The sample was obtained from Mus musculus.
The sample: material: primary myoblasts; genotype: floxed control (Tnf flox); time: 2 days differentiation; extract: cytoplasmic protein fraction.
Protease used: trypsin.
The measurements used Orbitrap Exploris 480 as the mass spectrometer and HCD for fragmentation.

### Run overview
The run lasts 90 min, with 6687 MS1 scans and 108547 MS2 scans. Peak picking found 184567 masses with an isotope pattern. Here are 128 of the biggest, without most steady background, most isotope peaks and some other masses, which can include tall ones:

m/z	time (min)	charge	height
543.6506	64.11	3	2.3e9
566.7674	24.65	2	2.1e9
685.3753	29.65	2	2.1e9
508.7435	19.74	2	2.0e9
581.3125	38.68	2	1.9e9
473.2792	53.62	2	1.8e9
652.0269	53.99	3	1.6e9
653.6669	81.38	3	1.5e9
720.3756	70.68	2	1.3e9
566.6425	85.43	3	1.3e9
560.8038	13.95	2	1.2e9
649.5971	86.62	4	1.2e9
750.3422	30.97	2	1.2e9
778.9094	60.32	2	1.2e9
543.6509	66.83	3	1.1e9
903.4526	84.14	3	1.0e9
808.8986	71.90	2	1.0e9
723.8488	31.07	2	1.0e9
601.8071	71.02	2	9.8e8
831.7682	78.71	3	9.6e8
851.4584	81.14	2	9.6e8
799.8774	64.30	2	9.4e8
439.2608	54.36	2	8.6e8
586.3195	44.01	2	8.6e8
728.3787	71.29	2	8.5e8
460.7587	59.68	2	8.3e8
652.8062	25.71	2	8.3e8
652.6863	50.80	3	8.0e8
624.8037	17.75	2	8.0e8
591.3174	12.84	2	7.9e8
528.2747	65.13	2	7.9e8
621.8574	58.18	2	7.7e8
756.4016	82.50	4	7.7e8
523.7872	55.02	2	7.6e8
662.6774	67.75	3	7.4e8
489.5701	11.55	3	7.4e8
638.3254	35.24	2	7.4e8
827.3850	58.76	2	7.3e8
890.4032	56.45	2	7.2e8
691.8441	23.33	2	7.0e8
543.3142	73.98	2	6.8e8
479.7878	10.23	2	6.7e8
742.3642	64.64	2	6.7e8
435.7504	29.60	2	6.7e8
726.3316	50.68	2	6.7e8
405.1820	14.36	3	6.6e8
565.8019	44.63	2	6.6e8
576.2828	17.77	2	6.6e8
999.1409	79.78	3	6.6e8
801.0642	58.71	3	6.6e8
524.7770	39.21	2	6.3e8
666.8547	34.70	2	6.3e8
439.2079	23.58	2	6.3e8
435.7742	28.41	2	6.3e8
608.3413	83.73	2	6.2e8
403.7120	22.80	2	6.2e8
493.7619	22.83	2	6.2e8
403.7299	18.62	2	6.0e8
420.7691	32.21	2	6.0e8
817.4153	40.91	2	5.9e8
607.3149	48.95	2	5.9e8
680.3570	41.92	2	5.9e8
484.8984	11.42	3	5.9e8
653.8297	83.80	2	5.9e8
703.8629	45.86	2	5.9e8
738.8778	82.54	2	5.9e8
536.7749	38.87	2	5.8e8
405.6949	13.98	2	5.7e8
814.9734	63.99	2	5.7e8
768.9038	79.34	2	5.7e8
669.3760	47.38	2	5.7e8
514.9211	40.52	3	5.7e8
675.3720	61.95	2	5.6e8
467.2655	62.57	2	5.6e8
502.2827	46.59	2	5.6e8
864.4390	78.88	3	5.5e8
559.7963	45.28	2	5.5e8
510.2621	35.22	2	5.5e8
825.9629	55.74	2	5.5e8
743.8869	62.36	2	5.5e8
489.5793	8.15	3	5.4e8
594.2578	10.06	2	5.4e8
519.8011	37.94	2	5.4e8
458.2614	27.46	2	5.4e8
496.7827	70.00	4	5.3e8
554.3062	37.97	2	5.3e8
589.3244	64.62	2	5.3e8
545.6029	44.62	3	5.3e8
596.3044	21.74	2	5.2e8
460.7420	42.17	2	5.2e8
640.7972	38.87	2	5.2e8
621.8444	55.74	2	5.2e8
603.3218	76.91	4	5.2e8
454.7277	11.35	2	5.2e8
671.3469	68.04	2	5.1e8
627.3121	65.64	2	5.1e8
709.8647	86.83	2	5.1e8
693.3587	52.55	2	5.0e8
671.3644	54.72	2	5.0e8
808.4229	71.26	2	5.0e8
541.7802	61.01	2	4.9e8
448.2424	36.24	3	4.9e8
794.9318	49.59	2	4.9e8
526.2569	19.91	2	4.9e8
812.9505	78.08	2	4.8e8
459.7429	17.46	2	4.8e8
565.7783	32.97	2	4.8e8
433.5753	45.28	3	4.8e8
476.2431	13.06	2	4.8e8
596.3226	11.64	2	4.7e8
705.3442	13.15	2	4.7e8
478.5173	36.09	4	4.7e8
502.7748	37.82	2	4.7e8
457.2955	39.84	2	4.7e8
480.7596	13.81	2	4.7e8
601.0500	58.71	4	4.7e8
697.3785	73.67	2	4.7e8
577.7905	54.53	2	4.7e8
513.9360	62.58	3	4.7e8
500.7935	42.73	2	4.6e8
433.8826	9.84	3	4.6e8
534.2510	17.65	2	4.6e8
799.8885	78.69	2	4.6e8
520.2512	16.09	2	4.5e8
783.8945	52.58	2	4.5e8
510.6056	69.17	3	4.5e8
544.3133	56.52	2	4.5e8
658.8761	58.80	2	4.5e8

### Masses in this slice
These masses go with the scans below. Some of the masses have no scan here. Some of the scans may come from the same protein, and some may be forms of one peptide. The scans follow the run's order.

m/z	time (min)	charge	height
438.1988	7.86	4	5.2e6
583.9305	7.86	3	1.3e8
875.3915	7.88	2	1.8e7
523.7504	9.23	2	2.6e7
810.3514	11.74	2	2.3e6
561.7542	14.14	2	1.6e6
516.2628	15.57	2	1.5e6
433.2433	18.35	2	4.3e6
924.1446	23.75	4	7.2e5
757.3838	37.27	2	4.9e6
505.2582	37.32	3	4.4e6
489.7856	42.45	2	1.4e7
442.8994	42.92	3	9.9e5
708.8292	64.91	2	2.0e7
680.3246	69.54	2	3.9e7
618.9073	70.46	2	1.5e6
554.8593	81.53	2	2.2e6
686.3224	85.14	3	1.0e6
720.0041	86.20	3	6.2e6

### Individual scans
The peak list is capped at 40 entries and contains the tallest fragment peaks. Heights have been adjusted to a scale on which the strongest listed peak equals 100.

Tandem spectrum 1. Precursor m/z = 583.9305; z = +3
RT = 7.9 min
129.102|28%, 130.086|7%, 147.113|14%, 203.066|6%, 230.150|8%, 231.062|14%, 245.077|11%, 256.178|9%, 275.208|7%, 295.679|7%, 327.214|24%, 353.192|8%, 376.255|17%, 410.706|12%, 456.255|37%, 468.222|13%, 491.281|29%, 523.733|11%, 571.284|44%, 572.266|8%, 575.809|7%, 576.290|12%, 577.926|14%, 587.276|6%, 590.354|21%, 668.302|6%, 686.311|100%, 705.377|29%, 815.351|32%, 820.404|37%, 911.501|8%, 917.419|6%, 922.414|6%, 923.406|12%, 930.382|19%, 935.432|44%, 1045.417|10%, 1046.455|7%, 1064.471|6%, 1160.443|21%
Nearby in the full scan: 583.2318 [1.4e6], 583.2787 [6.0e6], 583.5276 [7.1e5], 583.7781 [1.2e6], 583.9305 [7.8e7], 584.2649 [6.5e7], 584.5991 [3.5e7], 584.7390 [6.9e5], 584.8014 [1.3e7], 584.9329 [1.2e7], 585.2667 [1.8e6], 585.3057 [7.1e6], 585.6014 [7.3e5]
Assignment: RVAEDDEDDDVDTKK (99%)
From: Prothymosin alpha (Ptma, P26350)
Annotation: 686.311 is b6 | 571.284 is b5 | 935.432 is y8 | 820.404 is y7 | 456.255 is b4 | 815.351 is b7 | 705.377 is y6 | 491.281 is y4 | 129.102 is y1-H2O | 327.214 is b3 | 590.354 is y5 | 1160.443 is b10 | 930.382 is b8 | 376.255 is y3 | 147.113 is y1 | 231.062 is internal-DD | 577.926 is parent-H2O+++ | 468.222 is y8++ | 410.706 is y7++ | 245.077 is internal-ED | 523.733 is y9-H2O++ | 1045.417 is b9 | 256.178 is b2 | 353.192 is y6++ | 230.150 is internal-TK | 295.679 is y5++ | 275.208 is y2 | 1046.455 is y9-H2O | 130.086 is y1-NH3 | 668.302 is b6-H2O | 917.419 is y8-H2O | 1064.471 is y9 | 203.066 is internal-DD-CO

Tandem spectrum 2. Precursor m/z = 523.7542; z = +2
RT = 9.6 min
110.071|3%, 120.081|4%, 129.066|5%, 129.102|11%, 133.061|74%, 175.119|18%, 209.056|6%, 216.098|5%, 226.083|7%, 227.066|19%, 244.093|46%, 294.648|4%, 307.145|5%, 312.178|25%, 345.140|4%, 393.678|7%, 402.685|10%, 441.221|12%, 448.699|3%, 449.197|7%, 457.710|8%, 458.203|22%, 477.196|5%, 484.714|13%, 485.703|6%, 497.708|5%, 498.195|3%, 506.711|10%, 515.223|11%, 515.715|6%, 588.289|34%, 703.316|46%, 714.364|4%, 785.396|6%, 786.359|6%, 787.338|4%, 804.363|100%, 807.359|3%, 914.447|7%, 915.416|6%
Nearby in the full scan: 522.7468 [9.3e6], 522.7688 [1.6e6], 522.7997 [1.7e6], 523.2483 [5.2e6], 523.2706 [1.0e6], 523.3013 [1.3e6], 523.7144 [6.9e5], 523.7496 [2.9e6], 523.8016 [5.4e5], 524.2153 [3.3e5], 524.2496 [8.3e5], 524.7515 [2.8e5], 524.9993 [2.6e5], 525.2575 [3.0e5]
Assignment: KEVVEEAEN (50%)
From: Prothymosin alpha (Ptma, P26350), if the peptide is right
Annotation: 133.061 is y1 | 244.093 is y2-H2O | 914.447 is b8 | 785.396 is b7 | 714.364 is b6

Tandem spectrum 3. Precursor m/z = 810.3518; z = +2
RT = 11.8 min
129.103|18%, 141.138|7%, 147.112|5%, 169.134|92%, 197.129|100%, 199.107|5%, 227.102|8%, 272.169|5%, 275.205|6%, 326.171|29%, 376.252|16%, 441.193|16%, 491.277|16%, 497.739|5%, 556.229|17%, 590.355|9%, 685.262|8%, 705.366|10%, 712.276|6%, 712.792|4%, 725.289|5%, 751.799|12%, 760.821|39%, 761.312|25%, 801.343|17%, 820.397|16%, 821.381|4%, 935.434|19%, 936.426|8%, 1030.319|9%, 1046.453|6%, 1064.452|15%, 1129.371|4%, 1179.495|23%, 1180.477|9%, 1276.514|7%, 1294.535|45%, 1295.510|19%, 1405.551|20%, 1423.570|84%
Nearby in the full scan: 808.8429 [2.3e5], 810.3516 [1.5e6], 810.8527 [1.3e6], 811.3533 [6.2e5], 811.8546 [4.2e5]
Against scan 1, this peptide measures about 130.08 Da lighter. Shared peaks include that scan's y2, y3, y4, y5, y6, y7, y8 and y9. Shifted by that mass: scan 1's b3 to 197.129 (b2 here), b4 to 326.171 (b3 here), b5 to 441.193 (b4 here), b6 to 556.229 (b5 here), b7 to 685.262 (b6 here).
Assignment: (+26)-VAEDDEDDDVDTKK (80%)
From: Prothymosin alpha (Ptma, P26350), if the peptide is right
Annotation: 197.129 is b2 | 169.134 is a2 | 1423.570 is y12 | 1294.535 is y11 | 326.171 is b3 | 1179.495 is y10 | 1405.551 is y12-H2O | 935.434 is y8 | 129.103 is y1-H2O | 801.343 is parent-H2O++ | 556.229 is b5 | 820.397 is y7 | 376.252 is y3 | 441.193 is b4 | 491.277 is y4 | 1064.452 is y9 | 705.366 is y6 | 590.355 is y5 | 685.262 is b6 | 1276.514 is y11-H2O | 712.276 is y12++ | 1046.453 is y9-H2O | 275.205 is y2 | 147.112 is y1

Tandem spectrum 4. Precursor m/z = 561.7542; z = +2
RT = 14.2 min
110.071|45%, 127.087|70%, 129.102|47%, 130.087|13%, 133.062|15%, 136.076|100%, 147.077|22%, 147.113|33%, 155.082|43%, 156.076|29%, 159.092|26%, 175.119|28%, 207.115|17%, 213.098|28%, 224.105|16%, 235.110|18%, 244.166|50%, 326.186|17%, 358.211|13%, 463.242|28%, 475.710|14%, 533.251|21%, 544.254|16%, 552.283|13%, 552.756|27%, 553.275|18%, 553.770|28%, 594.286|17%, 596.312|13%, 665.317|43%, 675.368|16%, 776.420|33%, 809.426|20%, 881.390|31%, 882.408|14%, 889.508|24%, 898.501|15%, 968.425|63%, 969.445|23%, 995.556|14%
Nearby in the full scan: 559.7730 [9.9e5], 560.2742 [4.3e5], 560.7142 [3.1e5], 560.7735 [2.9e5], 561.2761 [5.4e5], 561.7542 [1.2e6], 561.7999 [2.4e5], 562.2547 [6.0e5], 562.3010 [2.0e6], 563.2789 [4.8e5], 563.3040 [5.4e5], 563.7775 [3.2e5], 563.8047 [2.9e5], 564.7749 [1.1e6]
Assignment: GPSSEAMHLGH (99%)
From: Tryptophan--tRNA ligase, cytoplasmic (Wars1, P32921)
Annotation: 127.087 is a2 | 968.425 is y9 | 110.071 is imm. H | 155.082 is b2 | 665.317 is y6 | 881.390 is y8 | 156.076 is y1 | 463.242 is y4 | 213.098 is y2 | 552.756 is parent-H2O++ | 533.251 is y10++ | 594.286 is y5 | 326.186 is y3 | 224.105 is b3-H2O | 475.710 is y9-H2O++

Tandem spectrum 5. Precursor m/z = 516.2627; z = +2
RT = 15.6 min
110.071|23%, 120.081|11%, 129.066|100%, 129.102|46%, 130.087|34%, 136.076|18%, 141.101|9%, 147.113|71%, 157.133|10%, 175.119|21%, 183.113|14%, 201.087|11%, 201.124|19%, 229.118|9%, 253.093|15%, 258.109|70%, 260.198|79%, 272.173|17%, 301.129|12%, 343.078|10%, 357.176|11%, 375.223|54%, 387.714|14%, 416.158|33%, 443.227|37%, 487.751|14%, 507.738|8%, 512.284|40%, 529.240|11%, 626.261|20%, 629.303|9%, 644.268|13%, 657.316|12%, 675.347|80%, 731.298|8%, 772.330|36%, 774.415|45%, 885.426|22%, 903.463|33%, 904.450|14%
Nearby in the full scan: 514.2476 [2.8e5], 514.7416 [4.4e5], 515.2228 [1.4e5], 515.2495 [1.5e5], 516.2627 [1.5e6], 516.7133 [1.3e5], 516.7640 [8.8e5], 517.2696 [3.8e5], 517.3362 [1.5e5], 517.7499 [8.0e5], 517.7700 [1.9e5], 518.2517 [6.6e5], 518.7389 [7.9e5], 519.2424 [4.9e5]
Assignment: QEEKPC(cam)IK (95%)
From: ATP-dependent DNA helicase DDX31 (Ddx31, Q6NZQ2)
Annotation: 260.198 is y2 | 147.113 is y1 | 258.109 is b2 | 129.102 is y1-H2O | 774.415 is y6 | 443.227 is y7-H2O++ | 772.330 is b6 | 130.087 is y1-NH3 | 903.463 is y7 | 387.714 is y6++

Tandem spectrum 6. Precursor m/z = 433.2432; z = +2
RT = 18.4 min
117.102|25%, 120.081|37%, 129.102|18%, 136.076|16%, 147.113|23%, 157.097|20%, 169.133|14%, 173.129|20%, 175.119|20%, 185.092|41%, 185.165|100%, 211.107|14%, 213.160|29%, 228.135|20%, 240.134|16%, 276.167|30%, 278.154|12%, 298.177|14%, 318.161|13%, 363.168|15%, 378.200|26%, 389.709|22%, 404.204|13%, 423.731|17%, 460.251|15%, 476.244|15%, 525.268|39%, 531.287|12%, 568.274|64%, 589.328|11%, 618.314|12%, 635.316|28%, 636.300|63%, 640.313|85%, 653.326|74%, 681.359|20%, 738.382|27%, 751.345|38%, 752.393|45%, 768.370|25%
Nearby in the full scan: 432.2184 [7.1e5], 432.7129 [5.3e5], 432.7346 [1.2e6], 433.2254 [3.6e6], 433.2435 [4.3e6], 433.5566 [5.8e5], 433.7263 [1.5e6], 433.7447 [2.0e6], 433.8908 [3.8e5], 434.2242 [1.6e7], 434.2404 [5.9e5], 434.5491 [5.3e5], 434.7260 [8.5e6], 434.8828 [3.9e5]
Assignment: IVQFGSSK (99%)
From: Tryptophan--tRNA ligase, cytoplasmic (Wars1, P32921)
Annotation: 185.165 is a2 | 653.326 is y6 | 636.300 is y6-NH3 | 752.393 is y7 | 525.268 is y5 | 120.081 is imm. F | 213.160 is b2 | 635.316 is y6-H2O | 378.200 is y4 | 147.113 is y1 | 228.135 is internal-VQ | 129.102 is y1-H2O | 318.161 is y6-H2O++

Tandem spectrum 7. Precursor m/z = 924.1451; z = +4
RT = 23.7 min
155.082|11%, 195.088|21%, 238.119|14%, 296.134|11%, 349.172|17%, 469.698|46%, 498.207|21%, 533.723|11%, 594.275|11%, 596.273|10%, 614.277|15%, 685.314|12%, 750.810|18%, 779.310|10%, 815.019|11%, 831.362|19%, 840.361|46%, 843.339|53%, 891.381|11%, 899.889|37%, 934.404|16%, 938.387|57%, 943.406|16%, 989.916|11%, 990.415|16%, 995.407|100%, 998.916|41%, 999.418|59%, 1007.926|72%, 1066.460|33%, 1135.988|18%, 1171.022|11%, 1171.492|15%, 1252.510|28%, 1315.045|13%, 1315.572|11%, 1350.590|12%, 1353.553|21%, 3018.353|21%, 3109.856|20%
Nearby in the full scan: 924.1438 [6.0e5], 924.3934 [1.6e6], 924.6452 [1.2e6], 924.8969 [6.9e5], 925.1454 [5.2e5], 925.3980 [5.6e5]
Assignment: GHTGFSSN(deam)SEHGTEAGQISEPGTATGEAGPSC(cam)SSASDK (70%)
From: Protein phosphatase 1G (Ppm1g, Q61074), if the peptide is right
Annotation: 995.407 is y10 | 1007.926 is b20++ | 999.418 is b20-NH3++ | 938.387 is y9 | 843.339 is b17++ | 469.698 is y9++ | 840.361 is y18++ | 998.916 is b20-H2O++ | 899.889 is b18++ | 1066.460 is y11 | 1252.510 is y13 | 195.088 is b2 | 498.207 is y10++ | 1353.553 is y14 | 831.362 is y18-H2O++ | 750.810 is b15++ | 349.172 is y3 | 934.404 is b19-H2O++ | 943.406 is b19++ | 155.082 is internal-PG | 533.723 is y11++ | 296.134 is b3 | 891.381 is b18-NH3++ | 594.275 is y6 | 1171.022 is b24++ | 779.310 is b16++

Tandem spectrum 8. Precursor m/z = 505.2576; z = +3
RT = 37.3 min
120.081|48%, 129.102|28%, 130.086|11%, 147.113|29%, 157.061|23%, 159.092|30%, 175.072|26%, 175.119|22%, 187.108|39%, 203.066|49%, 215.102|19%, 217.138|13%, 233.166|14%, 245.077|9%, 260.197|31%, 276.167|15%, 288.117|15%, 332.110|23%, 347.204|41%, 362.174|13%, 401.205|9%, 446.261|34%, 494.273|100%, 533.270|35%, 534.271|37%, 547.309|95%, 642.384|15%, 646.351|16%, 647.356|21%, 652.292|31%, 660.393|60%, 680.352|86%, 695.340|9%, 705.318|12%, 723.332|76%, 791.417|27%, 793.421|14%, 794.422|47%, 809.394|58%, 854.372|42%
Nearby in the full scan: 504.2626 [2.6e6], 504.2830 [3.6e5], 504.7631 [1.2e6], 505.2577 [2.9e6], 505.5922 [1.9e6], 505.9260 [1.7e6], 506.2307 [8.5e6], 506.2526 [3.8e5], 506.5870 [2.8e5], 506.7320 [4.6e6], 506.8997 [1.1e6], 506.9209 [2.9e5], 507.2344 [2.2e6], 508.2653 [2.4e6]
Assignment: KDYTSGAMLTGELK (99%)
From: Tryptophan--tRNA ligase, cytoplasmic (Wars1, P32921)
Annotation: 547.309 is y5 | 723.332 is b7 | 660.393 is y6 | 854.372 is b8 | 446.261 is y4 | 260.197 is y2 | 652.292 is b6 | 147.113 is y1 | 129.102 is y1-H2O | 642.384 is y6-H2O | 288.117 is internal-TGE | 362.174 is b7++ | 705.318 is b7-H2O | 130.086 is y1-NH3 | 401.205 is internal-LTGE | 695.340 is a7
Another precursor seems to contribute: SDEWFATR/2 at m/z 506.23, with 175.119 is y1 | 203.066 is b2 | 276.167 is y2 | 332.110 is b3 | 347.204 is y3 | 494.273 is y4 | 680.352 is y5 | 809.394 is y6

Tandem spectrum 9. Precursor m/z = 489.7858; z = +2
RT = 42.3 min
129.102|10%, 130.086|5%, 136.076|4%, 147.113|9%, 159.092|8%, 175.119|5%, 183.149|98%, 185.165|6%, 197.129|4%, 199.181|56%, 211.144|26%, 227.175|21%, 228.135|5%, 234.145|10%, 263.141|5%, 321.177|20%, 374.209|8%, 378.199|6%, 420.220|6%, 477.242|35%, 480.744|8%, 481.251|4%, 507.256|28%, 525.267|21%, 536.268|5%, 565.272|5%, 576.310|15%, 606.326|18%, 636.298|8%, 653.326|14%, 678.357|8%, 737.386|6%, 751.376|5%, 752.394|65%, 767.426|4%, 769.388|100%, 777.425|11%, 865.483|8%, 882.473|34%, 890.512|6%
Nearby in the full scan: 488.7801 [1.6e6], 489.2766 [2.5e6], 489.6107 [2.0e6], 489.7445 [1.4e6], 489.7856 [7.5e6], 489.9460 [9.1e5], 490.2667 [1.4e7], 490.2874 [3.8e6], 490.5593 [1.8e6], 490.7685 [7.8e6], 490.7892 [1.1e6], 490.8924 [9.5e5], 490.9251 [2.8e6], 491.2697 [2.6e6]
Compared with scan 6, the neutral mass is about 113.09 Da heavier. The peaks in common include that scan's y1, y4, y5, y6 and y7.
Assignment: LIVQFGSSK (99%)
From: Tryptophan--tRNA ligase, cytoplasmic (Wars1, P32921)
Annotation: 752.394 is y7 | 199.181 is a2 | 507.256 is y5-H2O | 525.267 is y5 | 227.175 is b2 | 321.177 is y3 | 653.326 is y6 | 234.145 is y2 | 129.102 is y1-H2O | 147.113 is y1 | 636.298 is y6-NH3 | 865.483 is y8 | 378.199 is y4 | 263.141 is y5++ | 130.086 is y1-NH3

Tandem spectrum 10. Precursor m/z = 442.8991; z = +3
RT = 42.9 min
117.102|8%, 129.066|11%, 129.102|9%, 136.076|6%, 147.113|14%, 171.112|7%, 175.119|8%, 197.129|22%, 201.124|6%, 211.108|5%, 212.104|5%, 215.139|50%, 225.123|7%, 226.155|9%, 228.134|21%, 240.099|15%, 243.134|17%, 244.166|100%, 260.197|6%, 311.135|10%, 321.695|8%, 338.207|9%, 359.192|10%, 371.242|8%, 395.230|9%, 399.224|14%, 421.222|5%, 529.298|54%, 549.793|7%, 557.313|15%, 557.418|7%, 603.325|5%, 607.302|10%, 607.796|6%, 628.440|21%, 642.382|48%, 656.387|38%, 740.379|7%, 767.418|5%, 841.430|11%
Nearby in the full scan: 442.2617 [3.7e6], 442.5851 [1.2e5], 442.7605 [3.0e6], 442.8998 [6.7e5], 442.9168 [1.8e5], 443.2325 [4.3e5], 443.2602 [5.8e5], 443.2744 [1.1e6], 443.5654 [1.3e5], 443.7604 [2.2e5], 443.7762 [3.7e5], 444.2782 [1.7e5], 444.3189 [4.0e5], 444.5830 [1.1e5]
Assignment: IDGTVTHLWER (90%)
From: DNA excision repair protein ERCC-6-like (Ercc6l, Q8BHK9)
Annotation: 841.430 is y6 | 607.302 is y10++ | 175.119 is y1 | 740.379 is y5 | 549.793 is y9++ | 201.124 is a2 | 211.108 is b2-H2O | 421.222 is y6++ | 603.325 is y4

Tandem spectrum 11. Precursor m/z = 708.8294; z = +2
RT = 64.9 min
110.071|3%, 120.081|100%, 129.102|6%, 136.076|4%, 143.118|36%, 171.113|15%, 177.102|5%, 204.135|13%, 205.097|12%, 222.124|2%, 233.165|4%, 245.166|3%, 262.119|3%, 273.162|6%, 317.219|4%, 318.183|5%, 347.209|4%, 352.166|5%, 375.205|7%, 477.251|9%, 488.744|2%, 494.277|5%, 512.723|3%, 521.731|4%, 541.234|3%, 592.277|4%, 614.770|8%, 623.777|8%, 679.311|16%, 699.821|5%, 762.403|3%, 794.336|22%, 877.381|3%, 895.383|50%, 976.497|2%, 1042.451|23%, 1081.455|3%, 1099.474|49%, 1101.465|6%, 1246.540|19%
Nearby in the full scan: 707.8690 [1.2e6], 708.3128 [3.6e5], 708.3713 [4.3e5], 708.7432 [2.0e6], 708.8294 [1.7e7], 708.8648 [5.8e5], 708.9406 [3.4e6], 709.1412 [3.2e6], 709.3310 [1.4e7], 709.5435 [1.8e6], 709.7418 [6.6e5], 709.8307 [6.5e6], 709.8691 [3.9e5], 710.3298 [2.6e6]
Assignment: GIFGFTDSDC(cam)IGK (99%)
From: Tryptophan--tRNA ligase, cytoplasmic (Wars1, P32921)
Annotation: 120.081 is imm. F | 895.383 is y8 | 1099.474 is y10 | 143.118 is a2 | 1042.451 is y9 | 794.336 is y7 | 1246.540 is y11 | 679.311 is y6 | 171.113 is b2 | 204.135 is y2 | 205.097 is internal-FG | 477.251 is y4 | 614.770 is y11-H2O++ | 623.777 is y11++ | 375.205 is b4 | 129.102 is y1-H2O | 177.102 is internal-FG-CO | 699.821 is parent-H2O++ | 352.166 is internal-FGF | 318.183 is b3 | 592.277 is y5 | 347.209 is a4 | 521.731 is y9++ | 317.219 is y3 | 512.723 is y9-H2O++ | 1081.455 is y10-H2O | 877.381 is y8-H2O | 541.234 is y10-H2O++

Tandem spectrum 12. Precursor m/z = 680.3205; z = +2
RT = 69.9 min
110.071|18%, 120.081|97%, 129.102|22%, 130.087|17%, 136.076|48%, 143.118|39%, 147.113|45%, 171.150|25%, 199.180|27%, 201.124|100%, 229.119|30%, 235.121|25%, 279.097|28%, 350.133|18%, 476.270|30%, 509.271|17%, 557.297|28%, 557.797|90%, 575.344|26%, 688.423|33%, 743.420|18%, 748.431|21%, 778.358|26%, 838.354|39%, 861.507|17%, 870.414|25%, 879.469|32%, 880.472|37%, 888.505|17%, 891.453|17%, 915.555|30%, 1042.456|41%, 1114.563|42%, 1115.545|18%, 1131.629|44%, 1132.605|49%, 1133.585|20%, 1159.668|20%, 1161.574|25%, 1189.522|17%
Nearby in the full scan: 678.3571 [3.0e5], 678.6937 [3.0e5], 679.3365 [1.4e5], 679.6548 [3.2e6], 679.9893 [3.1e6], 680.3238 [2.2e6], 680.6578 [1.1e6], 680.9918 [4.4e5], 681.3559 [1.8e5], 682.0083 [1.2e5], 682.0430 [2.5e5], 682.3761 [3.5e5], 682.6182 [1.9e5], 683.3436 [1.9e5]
Relative to scan 11, this peptide measures about 57.02 Da lighter. Moved by the same mass: scan 11's y2 to 147.113 (y1 here), y8 to 838.354, y10 to 1042.456, y11 to 1189.522.
Assignment: GIFGFTDSDCIGK (75%)
From: Tryptophan--tRNA ligase, cytoplasmic (Wars1, P32921), if the peptide is right
Annotation: 120.081 is imm. F | 147.113 is y1 | 1042.456 is y10 | 838.354 is y8 | 143.118 is a2 | 129.102 is y1-H2O | 130.087 is y1-NH3 | 1189.522 is y11

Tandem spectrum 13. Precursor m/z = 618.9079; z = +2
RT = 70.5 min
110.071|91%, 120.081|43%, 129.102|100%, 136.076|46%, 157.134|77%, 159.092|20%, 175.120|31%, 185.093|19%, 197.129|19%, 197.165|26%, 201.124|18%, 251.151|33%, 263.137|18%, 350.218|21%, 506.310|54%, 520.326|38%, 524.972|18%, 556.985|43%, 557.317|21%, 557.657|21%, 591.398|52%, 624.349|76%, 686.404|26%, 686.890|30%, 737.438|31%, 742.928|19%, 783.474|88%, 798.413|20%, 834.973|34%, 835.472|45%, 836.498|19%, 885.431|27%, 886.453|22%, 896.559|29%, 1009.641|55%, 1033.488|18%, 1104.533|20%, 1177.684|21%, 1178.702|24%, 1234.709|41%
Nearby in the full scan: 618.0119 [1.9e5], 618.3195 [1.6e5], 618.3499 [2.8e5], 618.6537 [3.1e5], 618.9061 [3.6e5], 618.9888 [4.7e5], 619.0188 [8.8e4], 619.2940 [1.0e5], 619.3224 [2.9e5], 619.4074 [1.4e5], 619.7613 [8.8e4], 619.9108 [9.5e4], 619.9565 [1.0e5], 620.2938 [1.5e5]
Assignment: KVILPDLAVLR (90%)
From: 1-phosphatidylinositol 4,5-bisphosphate phosphodiesterase (Plcb4, Q91UZ1)
Annotation: 783.474 is y7 | 1009.641 is y9 | 175.120 is y1 | 896.559 is y8

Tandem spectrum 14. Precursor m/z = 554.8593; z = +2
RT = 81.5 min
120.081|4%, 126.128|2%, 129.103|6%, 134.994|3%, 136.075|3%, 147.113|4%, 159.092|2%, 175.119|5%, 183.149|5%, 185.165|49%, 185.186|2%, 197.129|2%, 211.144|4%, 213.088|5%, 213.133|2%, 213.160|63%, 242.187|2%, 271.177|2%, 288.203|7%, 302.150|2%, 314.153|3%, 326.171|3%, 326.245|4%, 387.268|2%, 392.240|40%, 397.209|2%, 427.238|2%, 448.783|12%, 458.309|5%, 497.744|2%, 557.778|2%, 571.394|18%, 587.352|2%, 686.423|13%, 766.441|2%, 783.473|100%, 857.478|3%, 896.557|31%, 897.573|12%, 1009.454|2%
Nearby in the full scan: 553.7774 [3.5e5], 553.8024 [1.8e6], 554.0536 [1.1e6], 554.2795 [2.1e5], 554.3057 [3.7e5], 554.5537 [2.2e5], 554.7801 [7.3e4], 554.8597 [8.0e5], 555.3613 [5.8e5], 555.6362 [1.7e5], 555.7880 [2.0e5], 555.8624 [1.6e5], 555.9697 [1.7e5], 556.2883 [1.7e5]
Compared with scan 13, this peptide measures about 128.10 Da lighter. Shared peaks include that scan's y1, y7 and y8.
Assignment: VILPDLAVLR (99%)
From: 1-phosphatidylinositol 4,5-bisphosphate phosphodiesterase (Plcb4, Q91UZ1)
Annotation: 783.473 is y7 | 213.160 is b2 | 185.165 is a2 | 392.240 is y7++ | 896.557 is y8 | 571.394 is y5 | 686.423 is y6 | 448.783 is y8++ | 288.203 is y2 | 175.119 is y1 | 183.149 is internal-LP-CO | 458.309 is y4 | 213.088 is internal-PD | 326.245 is b3 | 211.144 is internal-LP | 326.171 is internal-LPD | 387.268 is y3 | 397.209 is internal-PDLA | 271.177 is y2-NH3 | 766.441 is y7-NH3

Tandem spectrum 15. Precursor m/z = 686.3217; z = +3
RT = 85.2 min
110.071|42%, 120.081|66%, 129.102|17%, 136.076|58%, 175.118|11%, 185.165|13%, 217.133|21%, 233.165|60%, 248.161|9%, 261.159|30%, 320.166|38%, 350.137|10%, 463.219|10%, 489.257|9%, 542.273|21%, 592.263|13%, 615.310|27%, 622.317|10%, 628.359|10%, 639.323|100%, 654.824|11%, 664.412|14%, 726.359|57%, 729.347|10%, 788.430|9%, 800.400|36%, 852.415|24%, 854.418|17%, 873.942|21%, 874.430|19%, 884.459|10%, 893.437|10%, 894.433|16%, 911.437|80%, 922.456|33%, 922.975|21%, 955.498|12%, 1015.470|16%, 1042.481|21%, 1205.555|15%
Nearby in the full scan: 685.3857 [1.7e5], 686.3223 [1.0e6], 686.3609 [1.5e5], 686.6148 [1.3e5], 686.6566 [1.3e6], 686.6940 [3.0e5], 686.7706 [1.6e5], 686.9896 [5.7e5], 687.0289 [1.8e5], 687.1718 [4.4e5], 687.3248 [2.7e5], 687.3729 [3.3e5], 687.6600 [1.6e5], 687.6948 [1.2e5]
Assignment: FIFSDLEYMGQSPGFYR (99%)
From: Tryptophan--tRNA ligase, cytoplasmic (Wars1, P32921)
Annotation: 639.323 is y5 | 911.437 is y8 | 120.081 is imm. F | 233.165 is a2 | 136.076 is imm. Y | 726.359 is y6 | 320.166 is y5++ | 261.159 is b2 | 852.415 is b7 | 542.273 is y4 | 1042.481 is y9 | 854.418 is y7 | 1015.470 is b8 | 1205.555 is y10 | 175.118 is y1 | 893.437 is y8-H2O | 350.137 is internal-FSD | 463.219 is internal-IFSD

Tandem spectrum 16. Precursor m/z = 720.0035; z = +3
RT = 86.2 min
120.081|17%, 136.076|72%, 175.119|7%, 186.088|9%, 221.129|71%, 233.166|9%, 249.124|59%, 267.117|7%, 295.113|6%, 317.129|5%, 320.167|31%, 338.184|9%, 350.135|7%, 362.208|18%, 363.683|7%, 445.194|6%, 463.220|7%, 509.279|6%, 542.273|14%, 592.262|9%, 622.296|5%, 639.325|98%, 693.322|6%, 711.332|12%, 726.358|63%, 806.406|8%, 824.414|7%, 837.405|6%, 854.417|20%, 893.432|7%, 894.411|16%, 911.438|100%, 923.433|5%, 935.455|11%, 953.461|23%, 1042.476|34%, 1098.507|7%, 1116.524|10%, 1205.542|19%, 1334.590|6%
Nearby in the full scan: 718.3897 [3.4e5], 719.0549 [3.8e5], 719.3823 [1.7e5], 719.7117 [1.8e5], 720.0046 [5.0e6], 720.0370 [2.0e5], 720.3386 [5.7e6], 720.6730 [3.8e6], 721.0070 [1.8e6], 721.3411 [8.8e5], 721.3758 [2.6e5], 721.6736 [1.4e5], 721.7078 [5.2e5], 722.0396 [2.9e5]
Relative to scan 15, the neutral mass is about 101.05 Da heavier. Recurring here: that scan's y4, y5, y5++, y6, y7, y8, y9 and y10. Moved by the same mass: scan 15's b2 to 362.208 (b3 here), b7 to 953.461 (b8 here), b8 to 1116.524 (b9 here).
Assignment: TFIFSDLEYMGQSPGFYR (99%)
From: Tryptophan--tRNA ligase, cytoplasmic (Wars1, P32921)
Annotation: 911.438 is y8 | 639.325 is y5 | 136.076 is imm. Y | 221.129 is a2 | 726.358 is y6 | 249.124 is b2 | 1042.476 is y9 | 320.167 is y5++ | 953.461 is b8 | 854.417 is y7 | 1205.542 is y10 | 362.208 is b3 | 120.081 is imm. F | 894.411 is y8-NH3 | 542.273 is y4 | 711.332 is b6 | 935.455 is b8-H2O | 1116.524 is b9 | 338.184 is y2 | 186.088 is internal-GQ | 806.406 is b7-H2O | 1098.507 is b9-H2O | 175.119 is y1 | 824.414 is b7 | 893.432 is y8-H2O | 267.117 is internal-YM-CO | 463.220 is internal-IFSD | 363.683 is y6++ | 350.135 is internal-FSD | 1334.590 is y11 | 295.113 is internal-YM | 693.322 is b6-H2O | 445.194 is internal-SDLE | 509.279 is b4 | 622.296 is y5-NH3 | 317.129 is internal-MGQ

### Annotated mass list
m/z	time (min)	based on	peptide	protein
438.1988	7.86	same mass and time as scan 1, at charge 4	RVAEDDEDDDVDTKK	Ptma
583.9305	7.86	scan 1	RVAEDDEDDDVDTKK	Ptma
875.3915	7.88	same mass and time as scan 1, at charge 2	RVAEDDEDDDVDTKK	Ptma
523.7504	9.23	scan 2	KEVVEEAEN (uncertain)	Ptma, if the peptide is right
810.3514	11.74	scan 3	(+26)-VAEDDEDDDVDTKK (uncertain)	Ptma, if the peptide is right
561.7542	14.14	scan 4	GPSSEAMHLGH	Wars1
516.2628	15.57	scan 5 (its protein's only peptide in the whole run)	QEEKPC(cam)IK	Ddx31 (rests on one peptide)
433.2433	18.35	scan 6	IVQFGSSK	Wars1
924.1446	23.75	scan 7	GHTGFSSN(deam)SEHGTEAGQISEPGTATGEAGPSC(cam)SSASDK (uncertain)	Ppm1g, if the peptide is right
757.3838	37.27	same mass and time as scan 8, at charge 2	KDYTSGAMLTGELK	Wars1
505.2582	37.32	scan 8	KDYTSGAMLTGELK	Wars1
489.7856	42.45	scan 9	LIVQFGSSK	Wars1
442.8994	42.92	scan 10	IDGTVTHLWER	Ercc6l
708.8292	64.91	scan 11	GIFGFTDSDC(cam)IGK	Wars1
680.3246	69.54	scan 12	GIFGFTDSDCIGK (uncertain)	Wars1, if the peptide is right
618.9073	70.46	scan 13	KVILPDLAVLR	Plcb4
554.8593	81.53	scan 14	VILPDLAVLR	Plcb4
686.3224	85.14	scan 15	FIFSDLEYMGQSPGFYR	Wars1
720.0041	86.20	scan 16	TFIFSDLEYMGQSPGFYR	Wars1

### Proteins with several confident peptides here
- Scans 4, 6, 8, 9, 11, 15 and 16: 7 peptides of Tryptophan--tRNA ligase, cytoplasmic (Wars1, P32921). These scans cover residues 107-115, 167-177, 236-253, 269-281 and 422-435 of its 481 residues. Scan 12 may belong here too.
- Scans 13 and 14: 2 peptides of 1-phosphatidylinositol 4,5-bisphosphate phosphodiesterase (Plcb4, Q91UZ1). These scans cover residues 761-771 of its 1175 residues.